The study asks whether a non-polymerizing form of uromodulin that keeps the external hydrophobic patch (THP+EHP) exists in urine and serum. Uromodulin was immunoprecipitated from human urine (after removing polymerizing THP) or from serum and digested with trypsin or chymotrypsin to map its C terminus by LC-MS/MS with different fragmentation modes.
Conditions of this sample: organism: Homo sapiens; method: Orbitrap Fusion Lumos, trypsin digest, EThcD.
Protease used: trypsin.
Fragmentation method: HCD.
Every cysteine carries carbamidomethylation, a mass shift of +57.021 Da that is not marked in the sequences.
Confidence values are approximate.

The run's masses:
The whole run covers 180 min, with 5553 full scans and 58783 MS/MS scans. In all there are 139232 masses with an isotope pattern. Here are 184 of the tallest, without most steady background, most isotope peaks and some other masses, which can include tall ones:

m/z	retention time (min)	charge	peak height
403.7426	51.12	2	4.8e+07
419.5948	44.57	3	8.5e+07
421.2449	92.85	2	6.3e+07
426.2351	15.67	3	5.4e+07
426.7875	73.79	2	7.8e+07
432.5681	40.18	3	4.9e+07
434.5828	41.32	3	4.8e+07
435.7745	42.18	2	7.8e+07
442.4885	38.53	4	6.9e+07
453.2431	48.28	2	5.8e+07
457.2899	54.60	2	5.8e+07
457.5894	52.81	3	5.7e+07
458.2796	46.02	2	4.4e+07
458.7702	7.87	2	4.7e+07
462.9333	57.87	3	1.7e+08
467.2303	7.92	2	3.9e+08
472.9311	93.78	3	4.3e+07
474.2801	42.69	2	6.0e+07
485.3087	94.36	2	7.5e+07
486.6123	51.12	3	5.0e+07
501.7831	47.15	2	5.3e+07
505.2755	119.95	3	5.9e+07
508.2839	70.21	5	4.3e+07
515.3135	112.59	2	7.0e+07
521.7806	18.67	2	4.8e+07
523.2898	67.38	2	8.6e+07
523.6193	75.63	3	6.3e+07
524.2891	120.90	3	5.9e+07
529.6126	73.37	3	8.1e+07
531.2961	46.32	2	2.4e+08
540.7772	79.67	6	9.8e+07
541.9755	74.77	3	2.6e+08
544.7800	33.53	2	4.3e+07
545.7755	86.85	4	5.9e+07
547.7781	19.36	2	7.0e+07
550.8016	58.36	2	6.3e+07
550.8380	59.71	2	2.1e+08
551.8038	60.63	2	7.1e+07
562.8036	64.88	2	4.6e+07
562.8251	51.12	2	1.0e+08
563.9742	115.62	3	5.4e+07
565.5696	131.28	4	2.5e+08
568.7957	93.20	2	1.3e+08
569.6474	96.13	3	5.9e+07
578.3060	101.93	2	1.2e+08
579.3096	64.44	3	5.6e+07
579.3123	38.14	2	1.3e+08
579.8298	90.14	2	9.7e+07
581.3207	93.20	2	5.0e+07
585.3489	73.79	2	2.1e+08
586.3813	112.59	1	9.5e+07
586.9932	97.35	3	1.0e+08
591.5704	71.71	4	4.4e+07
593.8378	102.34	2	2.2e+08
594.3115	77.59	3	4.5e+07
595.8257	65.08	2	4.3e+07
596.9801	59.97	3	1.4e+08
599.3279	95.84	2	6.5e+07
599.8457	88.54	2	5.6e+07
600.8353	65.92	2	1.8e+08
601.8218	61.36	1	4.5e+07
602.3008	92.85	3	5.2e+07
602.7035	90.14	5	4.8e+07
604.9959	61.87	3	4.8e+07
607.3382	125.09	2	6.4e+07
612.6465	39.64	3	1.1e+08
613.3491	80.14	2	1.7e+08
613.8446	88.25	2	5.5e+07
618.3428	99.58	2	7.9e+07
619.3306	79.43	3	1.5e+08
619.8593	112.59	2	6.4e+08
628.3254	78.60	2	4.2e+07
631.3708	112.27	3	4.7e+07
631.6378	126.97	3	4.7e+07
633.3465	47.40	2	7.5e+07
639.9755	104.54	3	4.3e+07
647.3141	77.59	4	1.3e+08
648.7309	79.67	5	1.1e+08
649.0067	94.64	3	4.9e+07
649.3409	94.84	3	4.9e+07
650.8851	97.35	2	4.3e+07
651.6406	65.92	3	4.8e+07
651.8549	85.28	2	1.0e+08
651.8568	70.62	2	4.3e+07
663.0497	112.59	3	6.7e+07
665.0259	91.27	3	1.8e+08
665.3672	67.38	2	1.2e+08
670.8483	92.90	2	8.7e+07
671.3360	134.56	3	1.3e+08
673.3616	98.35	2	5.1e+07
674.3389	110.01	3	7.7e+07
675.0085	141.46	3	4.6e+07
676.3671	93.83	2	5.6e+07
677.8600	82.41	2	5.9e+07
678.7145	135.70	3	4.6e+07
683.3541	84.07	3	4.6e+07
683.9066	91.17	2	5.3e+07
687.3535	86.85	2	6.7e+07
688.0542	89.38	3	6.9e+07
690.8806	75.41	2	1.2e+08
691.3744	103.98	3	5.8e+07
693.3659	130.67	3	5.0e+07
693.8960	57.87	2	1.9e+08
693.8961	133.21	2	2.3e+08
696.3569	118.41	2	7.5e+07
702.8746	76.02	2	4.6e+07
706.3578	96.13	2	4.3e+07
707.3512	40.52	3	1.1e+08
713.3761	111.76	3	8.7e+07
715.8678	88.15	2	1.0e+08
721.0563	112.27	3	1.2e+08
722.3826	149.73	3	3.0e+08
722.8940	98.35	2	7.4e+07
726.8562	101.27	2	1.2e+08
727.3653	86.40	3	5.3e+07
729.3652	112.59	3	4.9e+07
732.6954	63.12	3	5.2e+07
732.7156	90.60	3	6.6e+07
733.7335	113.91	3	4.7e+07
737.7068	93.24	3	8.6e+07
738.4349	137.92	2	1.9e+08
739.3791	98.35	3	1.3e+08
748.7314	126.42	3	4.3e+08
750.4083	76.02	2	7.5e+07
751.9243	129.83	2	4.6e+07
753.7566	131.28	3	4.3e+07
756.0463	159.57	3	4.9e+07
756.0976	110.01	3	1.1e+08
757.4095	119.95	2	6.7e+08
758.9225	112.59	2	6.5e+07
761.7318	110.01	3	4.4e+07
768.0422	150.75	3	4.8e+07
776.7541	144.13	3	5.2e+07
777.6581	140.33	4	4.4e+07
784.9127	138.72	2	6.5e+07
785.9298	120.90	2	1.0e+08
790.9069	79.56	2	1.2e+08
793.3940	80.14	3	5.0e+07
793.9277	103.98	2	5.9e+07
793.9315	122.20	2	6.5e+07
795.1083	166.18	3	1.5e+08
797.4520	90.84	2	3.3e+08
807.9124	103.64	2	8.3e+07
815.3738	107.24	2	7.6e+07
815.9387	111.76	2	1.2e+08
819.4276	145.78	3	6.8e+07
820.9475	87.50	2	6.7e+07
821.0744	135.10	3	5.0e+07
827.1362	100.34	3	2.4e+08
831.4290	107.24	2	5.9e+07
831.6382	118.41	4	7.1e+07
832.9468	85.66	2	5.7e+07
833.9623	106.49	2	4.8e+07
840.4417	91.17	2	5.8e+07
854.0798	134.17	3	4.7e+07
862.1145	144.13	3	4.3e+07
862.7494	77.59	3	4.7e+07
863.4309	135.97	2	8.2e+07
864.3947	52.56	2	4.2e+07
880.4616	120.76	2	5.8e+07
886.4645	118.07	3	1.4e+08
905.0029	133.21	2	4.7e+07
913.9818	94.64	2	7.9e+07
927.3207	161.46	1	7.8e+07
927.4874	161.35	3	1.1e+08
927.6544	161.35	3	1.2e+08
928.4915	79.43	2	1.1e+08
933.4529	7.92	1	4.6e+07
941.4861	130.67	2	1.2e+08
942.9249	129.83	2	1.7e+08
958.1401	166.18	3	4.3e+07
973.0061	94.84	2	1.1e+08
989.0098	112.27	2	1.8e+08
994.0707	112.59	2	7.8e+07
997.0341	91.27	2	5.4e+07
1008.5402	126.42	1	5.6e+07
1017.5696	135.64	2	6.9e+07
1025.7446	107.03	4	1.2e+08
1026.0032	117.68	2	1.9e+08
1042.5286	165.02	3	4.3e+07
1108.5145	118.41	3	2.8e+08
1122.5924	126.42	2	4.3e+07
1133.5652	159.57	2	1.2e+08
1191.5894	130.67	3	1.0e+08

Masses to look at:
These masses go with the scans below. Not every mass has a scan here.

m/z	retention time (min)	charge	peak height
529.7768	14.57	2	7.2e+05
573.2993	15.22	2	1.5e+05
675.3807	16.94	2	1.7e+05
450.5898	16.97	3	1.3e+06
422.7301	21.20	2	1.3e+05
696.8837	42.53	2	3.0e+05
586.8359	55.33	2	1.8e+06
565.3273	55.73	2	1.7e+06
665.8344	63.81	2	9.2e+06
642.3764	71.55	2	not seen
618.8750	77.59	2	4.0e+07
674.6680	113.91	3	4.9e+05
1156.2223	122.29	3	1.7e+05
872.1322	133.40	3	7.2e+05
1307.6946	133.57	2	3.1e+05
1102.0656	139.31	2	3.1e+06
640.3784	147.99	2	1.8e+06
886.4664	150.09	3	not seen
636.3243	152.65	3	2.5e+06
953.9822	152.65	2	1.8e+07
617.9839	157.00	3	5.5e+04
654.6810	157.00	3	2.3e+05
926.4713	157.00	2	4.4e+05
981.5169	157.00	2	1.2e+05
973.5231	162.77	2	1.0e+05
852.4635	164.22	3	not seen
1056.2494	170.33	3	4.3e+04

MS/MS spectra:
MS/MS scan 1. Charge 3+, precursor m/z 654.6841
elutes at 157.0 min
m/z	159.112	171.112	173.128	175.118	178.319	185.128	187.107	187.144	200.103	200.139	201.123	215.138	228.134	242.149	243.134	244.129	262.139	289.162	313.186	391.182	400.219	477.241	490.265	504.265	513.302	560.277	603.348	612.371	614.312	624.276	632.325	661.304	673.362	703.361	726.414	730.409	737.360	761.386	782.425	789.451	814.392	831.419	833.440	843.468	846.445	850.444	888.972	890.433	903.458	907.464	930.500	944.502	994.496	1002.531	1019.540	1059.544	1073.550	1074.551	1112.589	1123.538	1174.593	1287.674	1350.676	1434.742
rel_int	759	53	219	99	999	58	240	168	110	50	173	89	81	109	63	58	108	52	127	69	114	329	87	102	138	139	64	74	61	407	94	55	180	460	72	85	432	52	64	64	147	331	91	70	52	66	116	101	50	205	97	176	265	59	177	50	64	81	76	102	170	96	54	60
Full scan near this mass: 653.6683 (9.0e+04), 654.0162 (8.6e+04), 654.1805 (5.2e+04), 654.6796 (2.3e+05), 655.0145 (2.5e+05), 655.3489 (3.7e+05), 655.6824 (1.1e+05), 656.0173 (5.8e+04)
Possible sequences: {"SLAQLVGGIESGILM(+15.99)STNR": "very high, 99%"}
Ions assigned: 737.360: y6, 624.276: y5, 477.241: y4, 994.496: y9, 173.128: a2, 907.464: y8, 673.362: y6-CH4SO, 201.123: b2, 560.277: y5-CH4SO, 513.302: b5, 313.186: int. LAQ, 400.219: b4, 1123.538: y10, 890.433: y8-NH3, 175.118: y1, 930.500: y9-CH4SO, 228.134: int. GGI, 1112.589: b12, 612.371: b6, 726.414: b8, 843.468: y8-CH4SO, 850.444: y7, 1350.676: y13, 289.162: y2, 1059.544: y10-CH4SO

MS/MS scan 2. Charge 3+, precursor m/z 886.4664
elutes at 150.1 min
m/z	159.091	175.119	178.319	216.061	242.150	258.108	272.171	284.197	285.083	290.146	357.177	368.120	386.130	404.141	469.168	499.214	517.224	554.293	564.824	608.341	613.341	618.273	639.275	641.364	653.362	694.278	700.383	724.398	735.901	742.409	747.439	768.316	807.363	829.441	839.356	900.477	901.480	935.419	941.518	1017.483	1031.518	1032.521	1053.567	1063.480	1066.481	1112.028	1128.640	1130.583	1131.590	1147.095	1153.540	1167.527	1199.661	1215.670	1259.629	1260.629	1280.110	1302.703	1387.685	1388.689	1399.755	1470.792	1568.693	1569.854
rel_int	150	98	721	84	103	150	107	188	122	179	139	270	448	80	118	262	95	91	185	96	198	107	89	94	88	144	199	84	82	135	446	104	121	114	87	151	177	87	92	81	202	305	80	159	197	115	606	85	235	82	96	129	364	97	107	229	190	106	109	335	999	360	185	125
Possible sequences: {"(+43.01)-DGSTITGTQLAVAPSSPGNLPYQLVK": "high, 85%"}
Ions assigned: 1399.755: y13, 1128.640: y10, 386.130: b4-H2O, 747.439: y6, 1470.792: y14, 499.214: b5-H2O, 700.383: y13 2+, 284.197: int. LAV, 564.824: y10 2+, 1569.854: y15, 285.083: b3-H2O, 618.273: b6, 1302.703: y12, 242.150: int. AVA, 1215.670: y11, 608.341: y11 2+, 517.224: b5, 941.518: y18 2+, 216.061: b2, 735.901: y14 2+, 1017.483: b10, 404.141: b4

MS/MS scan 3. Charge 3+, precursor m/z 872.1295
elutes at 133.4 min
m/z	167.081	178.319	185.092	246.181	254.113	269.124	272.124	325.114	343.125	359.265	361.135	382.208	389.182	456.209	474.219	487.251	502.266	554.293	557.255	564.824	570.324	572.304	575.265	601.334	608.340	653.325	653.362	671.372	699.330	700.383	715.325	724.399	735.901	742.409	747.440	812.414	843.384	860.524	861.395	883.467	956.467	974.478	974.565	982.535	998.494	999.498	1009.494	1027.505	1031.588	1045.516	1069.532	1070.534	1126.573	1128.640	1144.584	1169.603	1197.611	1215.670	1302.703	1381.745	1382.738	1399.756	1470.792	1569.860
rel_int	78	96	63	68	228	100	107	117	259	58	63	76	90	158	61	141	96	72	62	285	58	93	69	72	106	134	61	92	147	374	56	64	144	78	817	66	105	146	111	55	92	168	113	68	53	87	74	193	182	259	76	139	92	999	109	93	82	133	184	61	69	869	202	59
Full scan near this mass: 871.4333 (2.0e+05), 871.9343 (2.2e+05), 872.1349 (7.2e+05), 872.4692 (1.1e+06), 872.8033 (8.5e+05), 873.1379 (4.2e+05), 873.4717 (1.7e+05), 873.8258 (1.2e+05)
Against scan 2, this peptide measures about 43.01 Da lighter. The peaks in common include that scan's y11, y11 2+, y12, y13, y13 2+, y14, y14 2+ and y15. Shifted by that mass: scan 2's b4 to 361.135, b5 to 474.219, b6 to 575.265, b10 to 974.478.
Possible sequences: {"DGSTITGTQLAVAPSSPGNLPYQLVK": "very high, 99%"}
Ions assigned: 1128.640: y10, 1399.756: y13, 747.440: y6, 700.383: y13 2+, 564.824: y10 2+, 1045.516: b11, 343.125: b4-H2O, 254.113: int. PSS-H2O, 1470.792: y14, 1027.505: b11-H2O, 1302.703: y12, 1031.588: y9, 974.478: b10, 456.209: b5-H2O, 860.524: y7, 735.901: y14 2+, 1215.670: y11, 974.565: y8, 861.395: b9, 1144.584: b12, 272.124: int. PSS, 608.340: y11 2+, 843.384: b9-H2O, 269.124: int. PGN, 502.266: int. LPYQ, 956.467: b10-H2O, 1126.573: b12-H2O, 389.182: int. PYQ, 1197.611: b13-H2O, 167.081: int. PS-H2O, 382.208: int. PGNL, 601.334: int. PYQLV, 1382.738: y13-NH3, 575.265: b6, 246.181: y2, 361.135: b4, 185.092: int. PS, 557.255: b6-H2O, 474.219: b5, 1381.745: y13-H2O, 1569.860: y15, 359.265: y3, 715.325: b8-H2O
Looks chimeric with: M(+15.99)PESLVAWLPDPDGAK (2+, m/z 871.43): 487.251: y5, 699.330: y7, 812.414: y8, 998.494: y9, 1069.532: y10

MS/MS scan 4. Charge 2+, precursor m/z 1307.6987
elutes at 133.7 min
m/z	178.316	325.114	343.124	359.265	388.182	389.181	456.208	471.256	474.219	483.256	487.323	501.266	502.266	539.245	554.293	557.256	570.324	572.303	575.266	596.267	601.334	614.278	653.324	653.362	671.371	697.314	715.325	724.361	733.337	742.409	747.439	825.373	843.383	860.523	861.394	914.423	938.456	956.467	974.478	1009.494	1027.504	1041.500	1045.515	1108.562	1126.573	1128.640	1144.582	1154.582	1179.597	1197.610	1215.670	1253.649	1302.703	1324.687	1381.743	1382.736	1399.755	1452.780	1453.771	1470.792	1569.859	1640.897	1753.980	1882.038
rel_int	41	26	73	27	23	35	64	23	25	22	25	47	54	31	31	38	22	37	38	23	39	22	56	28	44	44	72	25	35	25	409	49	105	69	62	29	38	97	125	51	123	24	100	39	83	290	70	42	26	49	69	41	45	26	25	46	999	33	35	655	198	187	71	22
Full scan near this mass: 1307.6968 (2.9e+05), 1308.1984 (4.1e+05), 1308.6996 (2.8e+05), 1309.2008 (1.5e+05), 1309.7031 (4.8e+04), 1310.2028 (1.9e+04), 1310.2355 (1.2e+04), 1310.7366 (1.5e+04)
The same neutral mass as scan 3, in a different charge state and at about the same time. The peaks in common include that scan's y6, y7, y10, y11, y12, y13, y14 and y15.
Possible sequences: {"DGSTITGTQLAVAPSSPGNLPYQLVK": "high, 90%"}
Ions assigned: 1399.755: y13, 1470.792: y14, 747.439: y6, 1128.640: y10, 1569.859: y15, 1640.897: y16, 974.478: b10, 1027.504: b11-H2O, 843.383: b9-H2O, 1045.515: b11, 956.467: b10-H2O, 1126.573: b12-H2O, 343.124: b4-H2O, 715.325: b8-H2O, 1753.980: y17, 1144.582: b12, 860.523: y7, 1215.670: y11, 456.208: b5-H2O, 861.394: b9, 502.266: int. LPYQ, 1197.610: b13-H2O, 1382.736: y13-NH3, 1302.703: y12, 601.334: int. PYQLV, 575.266: b6, 557.256: b6-H2O, 389.181: int. PYQ, 1453.771: y14-NH3, 733.337: b8, 1452.780: y14-H2O, 359.265: y3, 487.323: y4, 474.219: b5, 1381.743: y13-H2O, 388.182: int. TGTQ, 1882.038: y18, 614.278: b7-H2O

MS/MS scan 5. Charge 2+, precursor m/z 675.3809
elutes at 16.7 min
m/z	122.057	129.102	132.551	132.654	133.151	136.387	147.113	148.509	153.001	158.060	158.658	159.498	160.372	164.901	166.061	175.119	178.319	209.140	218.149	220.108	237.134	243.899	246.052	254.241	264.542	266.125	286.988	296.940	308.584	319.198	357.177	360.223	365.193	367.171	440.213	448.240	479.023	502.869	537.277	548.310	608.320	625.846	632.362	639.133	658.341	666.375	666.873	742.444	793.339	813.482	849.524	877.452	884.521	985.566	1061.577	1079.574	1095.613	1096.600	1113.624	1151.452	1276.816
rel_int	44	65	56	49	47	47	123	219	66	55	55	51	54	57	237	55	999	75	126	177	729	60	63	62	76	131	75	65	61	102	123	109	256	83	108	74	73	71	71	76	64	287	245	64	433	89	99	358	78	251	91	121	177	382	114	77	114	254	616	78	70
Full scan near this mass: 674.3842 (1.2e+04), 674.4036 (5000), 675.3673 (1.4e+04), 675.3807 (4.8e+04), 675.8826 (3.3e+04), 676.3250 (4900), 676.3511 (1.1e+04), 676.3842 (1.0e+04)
Possible sequences: {"VHQTAAPTAIAAAK": "very high, 99%"}
Ions assigned: 237.134: b2, 1113.624: y12, 985.566: y11, 742.444: y8, 625.846: y13 2+, 365.193: b3, 1096.600: y12-NH3, 813.482: y9, 884.521: y10, 266.125: int. HQ, 218.149: y2, 147.113: y1, 877.452: b9, 1095.613: y12-H2O, 1061.577: b11, 360.223: y4, 666.873: p-NH3 2+, 666.375: p-H2O 2+, 367.171: int. HQT, 548.310: y12-H2O 2+, 209.140: a2, 537.277: b5, 129.102: y1-H2O, 608.320: b6

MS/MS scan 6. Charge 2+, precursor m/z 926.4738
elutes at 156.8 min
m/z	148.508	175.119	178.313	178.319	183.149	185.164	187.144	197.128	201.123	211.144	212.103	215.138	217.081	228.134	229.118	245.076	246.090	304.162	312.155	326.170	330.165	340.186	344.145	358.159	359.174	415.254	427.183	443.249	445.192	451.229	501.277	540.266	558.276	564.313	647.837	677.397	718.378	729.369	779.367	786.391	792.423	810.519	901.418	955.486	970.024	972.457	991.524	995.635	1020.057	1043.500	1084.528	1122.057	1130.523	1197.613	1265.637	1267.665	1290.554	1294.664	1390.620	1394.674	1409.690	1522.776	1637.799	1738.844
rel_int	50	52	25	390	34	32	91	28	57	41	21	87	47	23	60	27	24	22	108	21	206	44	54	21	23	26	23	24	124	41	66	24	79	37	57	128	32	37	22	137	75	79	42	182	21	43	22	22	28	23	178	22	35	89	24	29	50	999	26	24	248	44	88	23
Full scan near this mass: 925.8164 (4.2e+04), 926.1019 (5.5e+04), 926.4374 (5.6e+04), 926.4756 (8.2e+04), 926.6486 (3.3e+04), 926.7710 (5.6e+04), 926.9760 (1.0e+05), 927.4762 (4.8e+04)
Possible sequences: {"ITDLDPLEYDLLFER": "very high, 99%"}
Ions assigned: 1294.664: y10, 1409.690: y11, 330.165: b3, 955.486: y7, 1084.528: y8, 677.397: y5, 445.192: int. TDLD, 312.155: b3-H2O, 187.144: a2, 1197.613: y9, 1637.799: y13, 215.138: b2, 558.276: b5, 792.423: y6, 229.118: int. DL, 201.123: int. DL-CO, 647.837: y10 2+, 344.145: int. DLD, 175.119: y1, 217.081: int. TD, 340.186: int. PLE, 1522.776: y12, 211.144: int. PL, 451.229: y3, 564.313: y4, 183.149: int. PL-CO, 197.128: b2-H2O, 415.254: a4, 540.266: b5-H2O, 443.249: b4, 1738.844: y14, 304.162: y2, 326.170: int. LDP

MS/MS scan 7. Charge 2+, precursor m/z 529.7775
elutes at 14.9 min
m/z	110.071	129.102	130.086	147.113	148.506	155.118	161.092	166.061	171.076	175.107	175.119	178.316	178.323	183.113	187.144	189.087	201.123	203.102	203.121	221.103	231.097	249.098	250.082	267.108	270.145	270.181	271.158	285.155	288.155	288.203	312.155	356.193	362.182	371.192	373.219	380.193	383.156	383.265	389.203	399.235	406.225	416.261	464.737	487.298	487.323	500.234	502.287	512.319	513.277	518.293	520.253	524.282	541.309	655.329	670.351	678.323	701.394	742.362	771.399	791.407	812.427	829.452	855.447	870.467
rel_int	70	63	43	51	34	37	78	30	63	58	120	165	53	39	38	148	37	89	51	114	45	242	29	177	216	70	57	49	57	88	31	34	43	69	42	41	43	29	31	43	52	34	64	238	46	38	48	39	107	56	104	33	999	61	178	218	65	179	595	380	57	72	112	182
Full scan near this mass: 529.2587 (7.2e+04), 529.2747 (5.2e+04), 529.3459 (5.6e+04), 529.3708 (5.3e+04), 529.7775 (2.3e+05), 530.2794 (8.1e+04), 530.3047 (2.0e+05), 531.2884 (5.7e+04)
Possible sequences: {"TSVTEPAPTR": "very high, 99%"}
Ions assigned: 541.309: y5, 771.399: y7, 270.145: b3-H2O, 870.467: y8, 670.351: y6, 189.087: b2, 175.119: y1, 203.102: int. TE-CO, 161.092: a2, 371.192: b4-H2O, 171.076: b2-H2O, 271.158: y5 2+, 288.155: b3, 231.097: int. TE, 373.219: y3, 183.113: int. VT-H2O, 500.234: b5-H2O, 201.123: int. VT, 356.193: y3-NH3, 524.282: y5-NH3, 389.203: b4

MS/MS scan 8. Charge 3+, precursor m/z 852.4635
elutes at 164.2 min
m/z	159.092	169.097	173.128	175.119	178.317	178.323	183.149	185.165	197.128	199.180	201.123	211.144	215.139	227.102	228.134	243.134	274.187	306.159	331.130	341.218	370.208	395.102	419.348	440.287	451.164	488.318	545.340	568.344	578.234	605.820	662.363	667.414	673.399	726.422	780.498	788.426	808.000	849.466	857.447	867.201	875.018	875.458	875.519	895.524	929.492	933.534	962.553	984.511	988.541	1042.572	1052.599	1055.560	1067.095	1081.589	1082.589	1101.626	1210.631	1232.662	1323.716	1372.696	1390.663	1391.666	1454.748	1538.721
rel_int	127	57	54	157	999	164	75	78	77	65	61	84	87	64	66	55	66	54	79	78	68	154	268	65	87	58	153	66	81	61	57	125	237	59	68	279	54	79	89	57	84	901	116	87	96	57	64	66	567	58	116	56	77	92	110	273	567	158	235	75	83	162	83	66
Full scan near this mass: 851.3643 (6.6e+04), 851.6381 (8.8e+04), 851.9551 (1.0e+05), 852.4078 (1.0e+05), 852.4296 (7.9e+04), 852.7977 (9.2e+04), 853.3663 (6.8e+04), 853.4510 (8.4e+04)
Possible sequences: {"LVGAVQVLDGEEIMLISDQGTLVR": "very high, 99%"}
Ions assigned: 875.458: y8, 988.541: y9, 1210.631: b12, 788.426: y7, 1101.626: y10, 673.399: y6, 1323.716: b13, 1232.662: y11, 175.119: y1, 545.340: y5, 667.414: b7, 1082.589: b11 13C, 1081.589: b11, 857.447: y8-H2O, 895.524: b9, 215.139: int. TL, 1454.748: b14, 185.165: a2, 341.218: b4, 197.128: int. TL-H2O, 780.498: b8, 274.187: y2, 568.344: b6, 228.134: int. VQ, 440.287: b5, 201.123: int. IS, 488.318: y4, 243.134: int. EI, 173.128: int. IS-CO

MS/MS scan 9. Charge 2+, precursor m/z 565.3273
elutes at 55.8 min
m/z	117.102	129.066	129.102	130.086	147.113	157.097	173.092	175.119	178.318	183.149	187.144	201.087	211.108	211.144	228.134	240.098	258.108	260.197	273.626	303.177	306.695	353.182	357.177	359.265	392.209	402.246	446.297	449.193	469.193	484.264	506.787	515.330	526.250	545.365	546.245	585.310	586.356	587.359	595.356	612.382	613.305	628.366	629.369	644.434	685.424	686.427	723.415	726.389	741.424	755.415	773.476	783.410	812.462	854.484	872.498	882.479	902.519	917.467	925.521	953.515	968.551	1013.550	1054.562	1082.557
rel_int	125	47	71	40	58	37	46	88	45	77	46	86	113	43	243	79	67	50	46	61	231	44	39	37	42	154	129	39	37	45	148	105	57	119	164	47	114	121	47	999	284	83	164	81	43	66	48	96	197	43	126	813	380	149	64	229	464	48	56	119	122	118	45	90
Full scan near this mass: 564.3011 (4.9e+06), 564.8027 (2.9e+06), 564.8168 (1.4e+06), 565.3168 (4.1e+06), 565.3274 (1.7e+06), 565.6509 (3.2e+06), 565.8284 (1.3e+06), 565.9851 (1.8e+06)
Possible sequences: {"VQEEVVSVLK": "very high, 99%"}
Ions assigned: 902.519: y8, 228.134: b2, 506.787: y9-H2O 2+, 446.297: y4, 773.476: y7, 545.365: y5, 1013.550: y9-NH3, 211.108: b2-NH3, 644.434: y6, 129.102: y1-H2O, 147.113: y1, 260.197: y2, 130.086: y1-NH3, 357.177: b3, 469.193: b4-NH3, 359.265: y3
Looks chimeric with: NRVNELGVAEPIVQR (3+, m/z 565.32): 175.119: y1, 303.177: y2, 402.246: y3, 484.264: b4, 515.330: y4, 612.382: y5, 613.305: b5, 726.389: b6, 741.424: y6, 783.410: b7, 812.462: y7, 882.479: b8, 953.515: b9, 968.551: y9, 1082.557: b10

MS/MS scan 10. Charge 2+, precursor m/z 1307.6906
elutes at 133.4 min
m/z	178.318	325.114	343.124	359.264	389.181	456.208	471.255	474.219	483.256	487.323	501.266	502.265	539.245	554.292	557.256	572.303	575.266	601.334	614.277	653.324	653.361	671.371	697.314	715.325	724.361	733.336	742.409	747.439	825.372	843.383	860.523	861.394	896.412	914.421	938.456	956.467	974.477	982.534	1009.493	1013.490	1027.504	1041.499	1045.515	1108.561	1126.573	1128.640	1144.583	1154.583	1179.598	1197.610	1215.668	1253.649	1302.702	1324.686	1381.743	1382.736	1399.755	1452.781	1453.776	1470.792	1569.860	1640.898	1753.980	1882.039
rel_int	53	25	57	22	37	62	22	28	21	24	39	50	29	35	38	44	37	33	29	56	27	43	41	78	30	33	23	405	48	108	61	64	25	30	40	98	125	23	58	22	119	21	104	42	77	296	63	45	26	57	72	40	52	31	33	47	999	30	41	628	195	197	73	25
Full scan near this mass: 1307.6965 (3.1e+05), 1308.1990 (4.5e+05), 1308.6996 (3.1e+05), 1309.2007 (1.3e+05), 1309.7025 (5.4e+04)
Same neutral mass as scan 3, at another charge and at about the same time. Recurring here: scan 3's y6, y7, y10, y11, y12, y13, y14 and y15.
Possible sequences: {"DGSTITGTQLAVAPSSPGNLPYQLVK": "very high, 99%"}
Ions assigned: 1399.755: y13, 1470.792: y14, 747.439: y6, 1128.640: y10, 1640.898: y16, 1569.860: y15, 974.477: b10, 1027.504: b11-H2O, 843.383: b9-H2O, 1045.515: b11, 956.467: b10-H2O, 715.325: b8-H2O, 1126.573: b12-H2O, 1753.980: y17, 1215.668: y11, 861.394: b9, 1144.583: b12, 456.208: b5-H2O, 860.523: y7, 1197.610: b13-H2O, 343.124: b4-H2O, 1302.702: y12, 502.265: int. LPYQ, 1382.736: y13-NH3, 1453.776: y14-NH3, 557.256: b6-H2O, 575.266: b6, 389.181: int. PYQ, 733.336: b8, 601.334: int. PYQLV, 1381.743: y13-H2O, 1452.781: y14-H2O, 614.277: b7-H2O, 474.219: b5, 1882.039: y18, 487.323: y4, 359.264: y3

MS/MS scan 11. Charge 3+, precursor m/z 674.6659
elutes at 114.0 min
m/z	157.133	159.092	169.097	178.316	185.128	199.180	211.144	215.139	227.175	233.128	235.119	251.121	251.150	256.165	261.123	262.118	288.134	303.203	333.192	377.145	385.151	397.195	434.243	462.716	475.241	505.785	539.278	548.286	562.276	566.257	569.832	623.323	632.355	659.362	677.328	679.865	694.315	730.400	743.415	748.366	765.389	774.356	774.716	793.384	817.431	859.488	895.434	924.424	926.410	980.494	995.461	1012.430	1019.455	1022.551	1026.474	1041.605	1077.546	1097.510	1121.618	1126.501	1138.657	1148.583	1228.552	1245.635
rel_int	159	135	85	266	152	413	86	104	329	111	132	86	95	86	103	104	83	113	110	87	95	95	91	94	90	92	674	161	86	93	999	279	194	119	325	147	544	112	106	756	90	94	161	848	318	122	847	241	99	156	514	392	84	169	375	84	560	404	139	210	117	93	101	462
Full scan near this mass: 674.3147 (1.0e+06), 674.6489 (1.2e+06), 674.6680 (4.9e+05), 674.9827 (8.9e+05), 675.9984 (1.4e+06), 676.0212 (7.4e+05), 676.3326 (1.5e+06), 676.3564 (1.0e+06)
Possible sequences: {"FNDTWLPAPYSAALHYR": "very high, 98%"}
Ions assigned: 539.278: y9 2+, 1077.546: y9, 1245.635: y11, 817.431: y7, 623.323: y11 2+, 980.494: y8, 679.865: y12 2+, 159.092: immonium W, 659.362: y5, 730.400: y6, 262.118: b2, 1148.583: y10, 475.241: y3, 377.145: b3, 256.165: int. AAL
Looks chimeric with: LHEGEQVMAMFAENMGVK (3+, m/z 674.31): 251.150: b2, 303.203: y3, 434.243: y4, 548.286: y5, 566.257: b5, 677.328: y6, 694.315: b6, 748.366: y7, 793.384: b7, 895.434: y8, 924.424: b8, 995.461: b9, 1026.474: y9, 1097.510: y10, 1126.501: b10, 1228.552: y11

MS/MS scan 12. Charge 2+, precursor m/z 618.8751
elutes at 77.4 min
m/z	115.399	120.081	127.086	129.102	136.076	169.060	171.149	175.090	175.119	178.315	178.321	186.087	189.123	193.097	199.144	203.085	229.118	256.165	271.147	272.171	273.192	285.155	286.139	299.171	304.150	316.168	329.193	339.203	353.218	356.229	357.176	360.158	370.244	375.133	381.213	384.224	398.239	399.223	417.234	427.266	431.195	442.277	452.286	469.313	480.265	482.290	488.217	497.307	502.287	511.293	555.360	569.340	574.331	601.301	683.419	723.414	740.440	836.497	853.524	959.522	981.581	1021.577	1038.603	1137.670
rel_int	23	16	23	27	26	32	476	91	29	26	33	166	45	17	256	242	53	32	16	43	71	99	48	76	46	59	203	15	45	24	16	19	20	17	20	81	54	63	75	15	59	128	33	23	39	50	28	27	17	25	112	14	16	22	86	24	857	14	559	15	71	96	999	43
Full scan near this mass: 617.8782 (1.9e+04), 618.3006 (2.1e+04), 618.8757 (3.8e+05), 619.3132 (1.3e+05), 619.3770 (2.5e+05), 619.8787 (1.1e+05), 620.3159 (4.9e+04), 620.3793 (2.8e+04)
Possible sequences: {"VVGQLGQILGPR": "very high, 99%"}
Ions assigned: 1038.603: y10, 740.440: y7, 853.524: y8, 171.149: a2, 199.144: b2, 329.193: y3, 186.087: int. GQ, 442.277: y4, 555.360: y5, 285.155: int. VGQ, 1021.577: y10-NH3, 683.419: y6, 384.224: b4, 299.171: int. GQL, 981.581: y9, 398.239: int. VGQL, 272.171: y2, 1137.670: y11, 256.165: b3, 175.119: y1, 497.307: b5, 511.293: y10-NH3 2+, 356.229: a4, 723.414: y7-NH3, 469.313: a5, 427.266: y8 2+, 836.497: y8-NH3, 569.340: y11 2+

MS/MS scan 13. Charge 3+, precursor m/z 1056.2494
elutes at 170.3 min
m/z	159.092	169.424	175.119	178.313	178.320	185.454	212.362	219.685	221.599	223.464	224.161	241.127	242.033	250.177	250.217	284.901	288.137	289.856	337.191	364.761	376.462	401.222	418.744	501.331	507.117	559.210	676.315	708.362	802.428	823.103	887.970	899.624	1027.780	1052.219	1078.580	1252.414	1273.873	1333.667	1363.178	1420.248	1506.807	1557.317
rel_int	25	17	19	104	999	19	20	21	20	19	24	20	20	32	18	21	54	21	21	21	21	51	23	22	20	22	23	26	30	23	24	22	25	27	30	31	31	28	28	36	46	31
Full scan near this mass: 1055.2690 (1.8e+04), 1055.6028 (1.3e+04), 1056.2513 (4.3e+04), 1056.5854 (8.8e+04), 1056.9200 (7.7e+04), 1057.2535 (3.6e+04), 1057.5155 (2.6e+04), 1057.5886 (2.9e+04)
Possible sequences: none found

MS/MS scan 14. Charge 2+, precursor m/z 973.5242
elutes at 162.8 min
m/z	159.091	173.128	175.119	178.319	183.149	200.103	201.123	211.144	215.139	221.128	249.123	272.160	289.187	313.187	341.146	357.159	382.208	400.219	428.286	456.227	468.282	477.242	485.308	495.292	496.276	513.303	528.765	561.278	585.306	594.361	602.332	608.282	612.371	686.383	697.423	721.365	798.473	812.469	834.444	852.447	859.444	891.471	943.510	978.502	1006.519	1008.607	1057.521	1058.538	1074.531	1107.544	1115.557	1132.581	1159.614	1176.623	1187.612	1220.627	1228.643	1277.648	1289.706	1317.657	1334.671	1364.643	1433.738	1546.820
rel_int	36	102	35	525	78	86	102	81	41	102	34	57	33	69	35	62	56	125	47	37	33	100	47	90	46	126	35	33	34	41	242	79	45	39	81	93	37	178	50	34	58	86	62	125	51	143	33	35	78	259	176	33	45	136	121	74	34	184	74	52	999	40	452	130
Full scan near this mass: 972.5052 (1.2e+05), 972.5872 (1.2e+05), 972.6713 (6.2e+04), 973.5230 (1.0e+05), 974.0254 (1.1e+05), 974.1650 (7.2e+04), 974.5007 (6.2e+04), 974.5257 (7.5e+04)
Relative to scan 1, this peptide measures about 16.00 Da lighter. The peaks in common include scan 1's b2, b4, b5, b6, y1 and y4. Moved by the same mass: scan 1's y5 to 608.282, y6 to 721.365, y7 to 834.444, y8 to 891.471, y9 to 978.502.
Possible sequences: {"SLAQLVGGIESGILMSTNR": "very high, 99%"}
Ions assigned: 1334.671: y13, 1433.738: y14, 1107.544: y10, 1277.648: y12, 1546.820: y15, 513.303: b5, 400.219: b4, 978.502: y9, 173.128: a2, 201.123: b2, 477.242: y4, 721.365: y6, 495.292: b5-H2O, 200.103: int. AQ, 891.471: y8, 608.282: y5, 1220.627: y11, 313.187: int. LAQ, 272.160: b3, 382.208: b4-H2O, 834.444: y7, 485.308: a5, 496.276: b5-NH3, 612.371: b6, 594.361: b6-H2O, 175.119: y1

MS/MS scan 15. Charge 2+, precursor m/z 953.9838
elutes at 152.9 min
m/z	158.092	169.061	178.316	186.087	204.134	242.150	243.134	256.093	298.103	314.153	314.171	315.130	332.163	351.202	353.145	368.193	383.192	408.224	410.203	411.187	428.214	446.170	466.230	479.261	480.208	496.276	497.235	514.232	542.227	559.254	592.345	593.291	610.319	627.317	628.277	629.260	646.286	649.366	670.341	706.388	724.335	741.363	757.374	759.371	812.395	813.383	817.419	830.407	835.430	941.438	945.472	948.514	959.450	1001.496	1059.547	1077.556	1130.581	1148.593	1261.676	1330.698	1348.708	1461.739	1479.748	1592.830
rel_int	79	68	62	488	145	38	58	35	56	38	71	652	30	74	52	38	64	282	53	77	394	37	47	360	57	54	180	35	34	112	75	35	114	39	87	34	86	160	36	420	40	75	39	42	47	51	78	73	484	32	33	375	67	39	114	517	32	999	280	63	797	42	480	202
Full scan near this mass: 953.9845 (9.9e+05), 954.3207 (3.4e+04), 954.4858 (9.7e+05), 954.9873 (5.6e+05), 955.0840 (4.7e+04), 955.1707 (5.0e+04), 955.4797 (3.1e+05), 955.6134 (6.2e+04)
Possible sequences: {"NAELMSLAEIEGGIAGFGK": "very high, 99%"}
Ions assigned: 1148.593: y12, 1348.708: y14, 315.130: b3, 1077.556: y11, 186.087: b2, 835.430: y9, 1479.748: y15, 706.388: y8, 428.214: b4, 948.514: y10, 479.261: y5, 408.224: y4, 1261.676: y13, 1592.830: y16, 649.366: y7, 204.134: y2, 1059.547: y11-H2O, 559.254: b5, 628.277: b6-H2O, 646.286: b6, 158.092: a2, 817.419: y9-H2O, 411.187: b4-NH3, 741.363: b7-H2O, 592.345: y6, 351.202: y3, 830.407: b8, 314.171: int. AEL, 169.061: b2-NH3, 959.450: b9, 1330.698: y14-H2O, 243.134: int. EL, 298.103: b3-NH3, 410.203: b4-H2O, 813.383: b8-NH3, 812.395: b8-H2O, 759.371: b7, 1461.739: y15-H2O, 314.153: int. LMS-H2O, 242.150: int. GIA, 629.260: b6-NH3, 542.227: b5-NH3, 945.472: p-NH3 2+, 1130.581: y12-H2O, 941.438: b9-H2O, 332.163: int. LMS

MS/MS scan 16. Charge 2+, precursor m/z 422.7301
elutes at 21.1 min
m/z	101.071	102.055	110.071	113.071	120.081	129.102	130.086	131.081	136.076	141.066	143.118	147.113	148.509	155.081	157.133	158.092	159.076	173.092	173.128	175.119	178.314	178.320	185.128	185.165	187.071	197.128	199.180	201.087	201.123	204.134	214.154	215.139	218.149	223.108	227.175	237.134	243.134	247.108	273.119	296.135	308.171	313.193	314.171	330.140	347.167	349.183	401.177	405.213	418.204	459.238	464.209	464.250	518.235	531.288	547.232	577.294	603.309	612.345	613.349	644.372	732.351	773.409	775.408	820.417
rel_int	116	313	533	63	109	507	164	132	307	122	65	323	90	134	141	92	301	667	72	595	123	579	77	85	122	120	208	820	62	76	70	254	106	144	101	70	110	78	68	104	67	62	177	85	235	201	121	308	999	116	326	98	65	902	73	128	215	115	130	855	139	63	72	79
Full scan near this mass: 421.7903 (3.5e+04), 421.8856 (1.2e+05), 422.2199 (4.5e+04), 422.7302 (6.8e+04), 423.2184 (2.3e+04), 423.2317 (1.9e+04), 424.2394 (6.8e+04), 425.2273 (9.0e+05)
Possible sequences: {"AELLAGDR": "high, 95%"}
Ions assigned: 418.204: y4, 531.288: y5, 644.372: y6, 201.087: b2, 173.092: a2, 175.119: y1, 102.055: immonium E, 215.139: int. EL-CO, 347.167: y3, 199.180: int. LL-CO, 314.171: b3, 157.133: int. LA-CO, 401.177: y4-NH3, 243.134: int. EL, 227.175: int. LL, 158.092: y1-NH3, 330.140: y3-NH3, 185.128: int. LA, 273.119: y2-NH3, 773.409: y7

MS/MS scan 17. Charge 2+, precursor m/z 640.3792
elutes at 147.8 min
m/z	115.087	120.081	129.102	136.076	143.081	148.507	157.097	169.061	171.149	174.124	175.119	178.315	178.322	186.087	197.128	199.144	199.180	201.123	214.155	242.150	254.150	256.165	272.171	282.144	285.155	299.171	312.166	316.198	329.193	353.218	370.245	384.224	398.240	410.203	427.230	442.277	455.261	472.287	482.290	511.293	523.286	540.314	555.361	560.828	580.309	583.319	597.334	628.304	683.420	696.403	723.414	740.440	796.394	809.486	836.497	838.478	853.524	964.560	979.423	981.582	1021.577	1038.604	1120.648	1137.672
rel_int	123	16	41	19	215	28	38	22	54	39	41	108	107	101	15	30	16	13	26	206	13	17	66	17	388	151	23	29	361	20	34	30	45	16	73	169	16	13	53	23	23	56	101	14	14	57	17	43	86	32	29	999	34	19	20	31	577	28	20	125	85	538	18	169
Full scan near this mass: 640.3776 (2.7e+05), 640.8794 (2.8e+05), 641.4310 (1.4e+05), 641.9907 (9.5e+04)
Against scan 12, this peptide measures about 43.01 Da heavier. Shared peaks include scan 12's y4, y5, y6, y7, y8, y9, y10 and y11. Shifted by that mass: that scan's b2 to 242.150, b3 to 299.171, b4 to 427.230, b5 to 540.314.
Possible sequences: {"(+43.01)-VVGQLGQILGPR": "moderate, 75%"}
Ions assigned: 740.440: y7, 853.524: y8, 1038.604: y10, 285.155: int. VGQ, 329.193: y3, 143.081: b1, 242.150: b2, 1137.672: y11, 442.277: y4, 299.171: b3, 981.582: y9, 115.087: a1, 555.361: y5, 186.087: int. GQ, 683.420: y6, 1021.577: y10-NH3, 427.230: b4, 272.171: y2, 540.314: b5, 398.240: int. VGQL, 175.119: y1, 129.102: int. VG-CO, 157.097: int. VG, 838.478: b8, 723.414: y7-NH3, 964.560: y9-NH3, 214.155: a2, 511.293: y10-NH3 2+, 312.166: y3-NH3, 523.286: b5-NH3, 836.497: y8-NH3, 1120.648: y11-NH3, 597.334: b6, 410.203: b4-NH3, 560.828: y11-NH3 2+, 580.309: b6-NH3

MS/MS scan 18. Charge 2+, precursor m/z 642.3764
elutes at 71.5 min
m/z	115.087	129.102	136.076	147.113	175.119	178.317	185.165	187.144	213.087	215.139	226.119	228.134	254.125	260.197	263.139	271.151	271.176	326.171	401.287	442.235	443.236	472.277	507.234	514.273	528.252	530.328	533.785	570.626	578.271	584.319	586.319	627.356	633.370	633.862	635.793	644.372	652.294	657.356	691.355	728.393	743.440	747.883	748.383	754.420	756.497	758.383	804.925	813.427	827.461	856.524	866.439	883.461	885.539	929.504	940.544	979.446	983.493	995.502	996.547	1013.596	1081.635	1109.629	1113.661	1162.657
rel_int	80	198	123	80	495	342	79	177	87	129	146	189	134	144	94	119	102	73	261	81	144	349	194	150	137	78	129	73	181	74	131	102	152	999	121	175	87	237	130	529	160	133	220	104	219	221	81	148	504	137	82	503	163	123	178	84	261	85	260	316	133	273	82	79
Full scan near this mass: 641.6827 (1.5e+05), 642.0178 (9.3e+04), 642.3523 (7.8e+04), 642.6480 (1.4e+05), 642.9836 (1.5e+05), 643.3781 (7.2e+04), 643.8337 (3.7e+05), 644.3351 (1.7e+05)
Possible sequences: {"NRQELLELLR": "very high, 99%"}
Ions assigned: 633.862: p-NH3 2+, 883.461: b7, 175.119: y1, 1013.596: y8, 1109.629: b9, 401.287: y3, 996.547: b8, 756.497: y6, 885.539: y7, 633.370: p-H2O 2+, 528.252: b4, 254.125: b2-NH3, 1081.635: a9, 271.151: b2, 754.420: b6, 271.176: y2-NH3, 866.439: b7-NH3, 442.235: b7 2+, 530.328: y4

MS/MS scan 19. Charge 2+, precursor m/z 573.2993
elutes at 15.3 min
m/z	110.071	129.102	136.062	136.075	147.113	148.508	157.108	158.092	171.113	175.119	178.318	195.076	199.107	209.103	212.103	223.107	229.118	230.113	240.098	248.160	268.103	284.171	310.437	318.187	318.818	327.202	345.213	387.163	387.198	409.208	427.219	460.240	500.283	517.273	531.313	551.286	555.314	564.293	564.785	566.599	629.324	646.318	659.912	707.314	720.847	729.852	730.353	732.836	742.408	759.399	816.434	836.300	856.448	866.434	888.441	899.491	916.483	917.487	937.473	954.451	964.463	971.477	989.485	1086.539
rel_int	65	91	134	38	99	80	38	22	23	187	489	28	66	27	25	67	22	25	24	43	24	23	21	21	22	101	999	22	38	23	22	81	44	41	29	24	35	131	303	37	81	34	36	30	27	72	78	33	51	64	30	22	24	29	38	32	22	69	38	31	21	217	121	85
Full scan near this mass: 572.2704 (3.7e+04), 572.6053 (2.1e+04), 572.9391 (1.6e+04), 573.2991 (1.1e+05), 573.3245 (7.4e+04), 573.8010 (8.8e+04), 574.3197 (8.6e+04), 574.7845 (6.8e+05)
Possible sequences: {"RTEIELNDR": "very high, 99%"}
Ions assigned: 564.785: p-NH3 2+, 971.477: b8, 175.119: y1, 564.293: p-H2O 2+, 989.485: y8, 629.324: b5, 759.399: y6, 742.408: b6, 500.283: b4, 517.273: y4, 157.108: y1-H2O, 387.198: b3, 888.441: y7, 646.318: y5, 954.451: b8-NH3, 856.448: b7, 158.092: y1-NH3, 387.163: y3-NH3

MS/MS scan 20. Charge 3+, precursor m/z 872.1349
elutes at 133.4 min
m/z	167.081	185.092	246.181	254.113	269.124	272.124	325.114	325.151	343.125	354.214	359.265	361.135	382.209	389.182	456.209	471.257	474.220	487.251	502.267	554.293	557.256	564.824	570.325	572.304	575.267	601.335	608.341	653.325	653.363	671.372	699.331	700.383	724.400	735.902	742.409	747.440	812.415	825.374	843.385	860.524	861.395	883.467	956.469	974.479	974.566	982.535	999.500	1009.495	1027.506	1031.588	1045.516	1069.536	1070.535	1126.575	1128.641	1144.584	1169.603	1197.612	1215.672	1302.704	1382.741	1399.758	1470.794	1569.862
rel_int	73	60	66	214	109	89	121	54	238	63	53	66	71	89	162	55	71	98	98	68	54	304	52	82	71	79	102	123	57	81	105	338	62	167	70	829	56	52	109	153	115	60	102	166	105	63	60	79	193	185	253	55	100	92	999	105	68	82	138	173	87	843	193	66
Same neutral mass as scan 4, at another charge and at about the same time. Recurring here: that scan's y6, y7, y10, y11, y12, y13, y14 and y15.
Possible sequences: {"DGSTITGTQLAVAPSSPGNLPYQLVK": "high, 90%"}
Ions assigned: 1128.641: y10, 1399.758: y13, 747.440: y6, 700.383: y13 2+, 564.824: y10 2+, 1045.516: b11, 343.125: b4-H2O, 254.113: int. PSS-H2O, 1027.506: b11-H2O, 1470.794: y14, 1031.588: y9, 1302.704: y12, 735.902: y14 2+, 974.479: b10, 456.209: b5-H2O, 860.524: y7, 1215.672: y11, 861.395: b9, 843.385: b9-H2O, 269.124: int. PGN, 974.566: y8, 1144.584: b12, 956.469: b10-H2O, 608.341: y11 2+, 502.267: int. LPYQ, 1126.575: b12-H2O, 389.182: int. PYQ, 272.124: int. PSS, 1382.741: y13-NH3, 1197.612: b13-H2O, 601.335: int. PYQLV, 167.081: int. PS-H2O, 382.209: int. PGNL, 575.267: b6, 474.220: b5, 246.181: y2, 1569.862: y15, 361.135: b4, 185.092: int. PS, 557.256: b6-H2O, 359.265: y3
Looks chimeric with: M(+15.99)PESLVAWLPDPDGAK (2+, m/z 871.43): 487.251: y5, 699.331: y7, 812.415: y8, 1069.536: y10

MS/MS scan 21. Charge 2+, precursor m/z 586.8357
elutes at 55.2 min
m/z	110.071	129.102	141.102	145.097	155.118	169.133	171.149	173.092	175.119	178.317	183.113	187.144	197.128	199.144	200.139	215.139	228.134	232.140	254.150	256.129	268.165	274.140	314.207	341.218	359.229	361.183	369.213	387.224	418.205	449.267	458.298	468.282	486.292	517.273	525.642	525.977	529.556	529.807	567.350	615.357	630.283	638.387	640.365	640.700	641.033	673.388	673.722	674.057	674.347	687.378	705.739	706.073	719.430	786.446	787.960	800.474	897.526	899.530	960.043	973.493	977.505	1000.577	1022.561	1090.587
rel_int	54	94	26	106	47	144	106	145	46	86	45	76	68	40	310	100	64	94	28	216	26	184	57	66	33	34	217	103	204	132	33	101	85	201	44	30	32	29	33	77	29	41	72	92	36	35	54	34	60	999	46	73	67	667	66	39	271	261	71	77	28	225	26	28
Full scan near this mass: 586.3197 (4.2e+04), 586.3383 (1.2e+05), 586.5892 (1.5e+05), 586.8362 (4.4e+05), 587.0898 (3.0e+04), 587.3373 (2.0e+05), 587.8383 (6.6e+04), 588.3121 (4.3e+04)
Possible sequences: {"TATLVVAVGEGR": "very high, 99%"}
Ions assigned: 687.378: y7, 786.446: y8, 899.530: y9, 1000.577: y10, 369.213: b4-H2O, 256.129: b3-H2O, 418.205: y4, 517.273: y5, 274.140: b3, 173.092: b2, 171.149: int. VV-CO, 145.097: a2, 387.224: b4, 468.282: b5-H2O, 215.139: int. TL, 232.140: y2, 486.292: b5, 187.144: int. TL-CO, 197.128: int. TL-H2O, 228.134: int. AVG, 314.207: int. TLV, 175.119: y1, 638.387: b7-H2O, 199.144: int. VV, 361.183: y3, 458.298: a5, 359.229: a4, 567.350: b6-H2O

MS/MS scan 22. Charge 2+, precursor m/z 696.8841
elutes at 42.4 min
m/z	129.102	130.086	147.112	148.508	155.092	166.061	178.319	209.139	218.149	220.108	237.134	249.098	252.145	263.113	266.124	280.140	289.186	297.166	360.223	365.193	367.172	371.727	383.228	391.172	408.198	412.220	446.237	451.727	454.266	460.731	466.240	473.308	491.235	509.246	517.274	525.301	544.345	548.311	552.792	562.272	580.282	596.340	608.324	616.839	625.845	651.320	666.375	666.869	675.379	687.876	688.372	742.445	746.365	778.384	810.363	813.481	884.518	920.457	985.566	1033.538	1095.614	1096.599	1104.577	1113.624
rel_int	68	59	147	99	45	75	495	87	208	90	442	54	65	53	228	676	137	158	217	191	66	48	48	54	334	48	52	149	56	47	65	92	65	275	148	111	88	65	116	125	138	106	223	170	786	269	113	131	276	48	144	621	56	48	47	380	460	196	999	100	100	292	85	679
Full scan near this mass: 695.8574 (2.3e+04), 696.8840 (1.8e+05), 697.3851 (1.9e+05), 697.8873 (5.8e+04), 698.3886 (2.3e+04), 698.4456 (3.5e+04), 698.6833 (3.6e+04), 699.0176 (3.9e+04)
Compared with scan 5, the neutral mass is about 43.01 Da heavier. Recurring here: scan 5's y2, y4, y8, y9, y10, y11, y12 and y13 2+. Shifted by that mass: scan 5's b2 to 280.140, b3 to 408.198, b5 to 580.282, b6 to 651.320, b9 to 920.457.
Possible sequences: {"(+43.01)-VHQTAAPTAIAAAK": "moderate, 75%"}
Ions assigned: 985.566: y11, 625.845: y13 2+, 1113.624: y12, 280.140: b2, 742.445: y8, 884.518: y10, 813.481: y9, 408.198: b3, 1096.599: y12-NH3, 509.246: b4, 651.320: b6, 266.124: int. HQ, 360.223: y4, 218.149: y2, 920.457: b9, 616.839: y13-H2O 2+, 451.727: b9-H2O 2+, 517.274: b10 2+, 147.112: y1, 688.372: p-NH3 2+, 580.282: b5, 289.186: y3, 562.272: b5-H2O, 552.792: b11 2+, 525.301: int. PTAIAA, 1033.538: b10, 1095.614: y12-H2O, 473.308: y5, 544.345: y6, 1104.577: b11, 129.102: y1-H2O, 367.172: int. HQT, 548.311: y12-H2O 2+, 491.235: b4-H2O, 252.145: a2, 130.086: y1-NH3, 454.266: int. PTAIA, 391.172: b3-NH3, 687.876: p-H2O 2+, 371.727: y8 2+, 383.228: int. PTAI, 460.731: b9 2+

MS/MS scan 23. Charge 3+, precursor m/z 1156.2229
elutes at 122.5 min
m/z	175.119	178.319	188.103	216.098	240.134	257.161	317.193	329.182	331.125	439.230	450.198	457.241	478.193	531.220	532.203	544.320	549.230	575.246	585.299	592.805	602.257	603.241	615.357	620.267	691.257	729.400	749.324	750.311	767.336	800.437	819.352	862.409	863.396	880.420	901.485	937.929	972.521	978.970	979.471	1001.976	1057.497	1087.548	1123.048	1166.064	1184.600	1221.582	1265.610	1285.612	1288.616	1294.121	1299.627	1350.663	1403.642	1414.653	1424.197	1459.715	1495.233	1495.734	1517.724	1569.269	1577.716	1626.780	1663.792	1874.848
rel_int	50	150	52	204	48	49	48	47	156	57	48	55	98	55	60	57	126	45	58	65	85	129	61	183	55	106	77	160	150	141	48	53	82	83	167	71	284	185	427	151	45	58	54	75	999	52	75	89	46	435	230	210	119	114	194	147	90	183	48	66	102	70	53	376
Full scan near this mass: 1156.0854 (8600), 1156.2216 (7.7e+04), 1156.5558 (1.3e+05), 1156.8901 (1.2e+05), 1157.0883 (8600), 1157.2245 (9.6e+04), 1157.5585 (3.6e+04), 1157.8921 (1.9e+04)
Possible sequences: {"NTDFAAFIGAQSLQKPAEYDDPDATANANLAAR": "very high, 99%"}
Ions assigned: 1184.600: y12, 1294.121: y25 2+, 1874.848: y18, 972.521: y10, 1299.627: y13, 1350.663: y26 2+, 216.098: b2, 1424.197: y27 2+, 1495.734: y29 2+ 13C, 620.267: b6, 901.485: y9, 750.311: b7-NH3, 331.125: b3, 1001.976: y19 2+, 767.336: b7, 1459.715: y28 2+, 800.437: y8, 603.241: b6-NH3, 549.230: b5, 1414.653: y14, 729.400: y7, 1577.716: y15, 478.193: b4, 1495.233: y29 2+, 1285.612: y25-NH3 2+, 602.257: b6-H2O, 880.420: b8, 863.396: b8-NH3, 749.324: b7-H2O, 1265.610: y24 2+, 1166.064: y22 2+, 937.929: y18 2+, 592.805: y12 2+, 615.357: y6, 532.203: b5-NH3, 1087.548: y11, 544.320: y5, 531.220: b5-H2O, 691.257: int. PAEYDD, 457.241: int. QSLQ, 862.409: b8-H2O, 188.103: a2, 1221.582: y23-NH3 2+, 175.119: y1, 257.161: int. QK, 450.198: a4, 317.193: y3, 329.182: int. QSL, 1057.497: y20-NH3 2+

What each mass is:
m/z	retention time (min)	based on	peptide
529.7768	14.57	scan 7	TSVTEPAPTR
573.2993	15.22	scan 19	RTEIELNDR
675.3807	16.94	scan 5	VHQTAAPTAIAAAK
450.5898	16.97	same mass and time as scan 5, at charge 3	VHQTAAPTAIAAAK
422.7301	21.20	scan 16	AELLAGDR
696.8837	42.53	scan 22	(+43.01)-VHQTAAPTAIAAAK (uncertain)
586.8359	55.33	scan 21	TATLVVAVGEGR
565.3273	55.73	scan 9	VQEEVVSVLK
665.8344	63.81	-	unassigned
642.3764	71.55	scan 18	NRQELLELLR
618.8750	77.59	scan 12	VVGQLGQILGPR
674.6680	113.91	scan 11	FNDTWLPAPYSAALHYR
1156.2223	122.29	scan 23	NTDFAAFIGAQSLQKPAEYDDPDATANANLAAR
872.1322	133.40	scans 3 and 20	DGSTITGTQLAVAPSSPGNLPYQLVK
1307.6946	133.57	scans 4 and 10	DGSTITGTQLAVAPSSPGNLPYQLVK
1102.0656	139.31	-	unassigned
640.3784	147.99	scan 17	(+43.01)-VVGQLGQILGPR (uncertain)
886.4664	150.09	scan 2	(+43.01)-DGSTITGTQLAVAPSSPGNLPYQLVK
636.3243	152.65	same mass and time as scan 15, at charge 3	NAELMSLAEIEGGIAGFGK
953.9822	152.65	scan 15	NAELMSLAEIEGGIAGFGK
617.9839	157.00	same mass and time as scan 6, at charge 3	ITDLDPLEYDLLFER
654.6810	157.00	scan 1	SLAQLVGGIESGILM(+15.99)STNR
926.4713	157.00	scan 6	ITDLDPLEYDLLFER
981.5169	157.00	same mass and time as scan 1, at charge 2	SLAQLVGGIESGILM(+15.99)STNR
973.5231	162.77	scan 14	SLAQLVGGIESGILMSTNR
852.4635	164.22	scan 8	LVGAVQVLDGEEIMLISDQGTLVR
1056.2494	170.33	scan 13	unassigned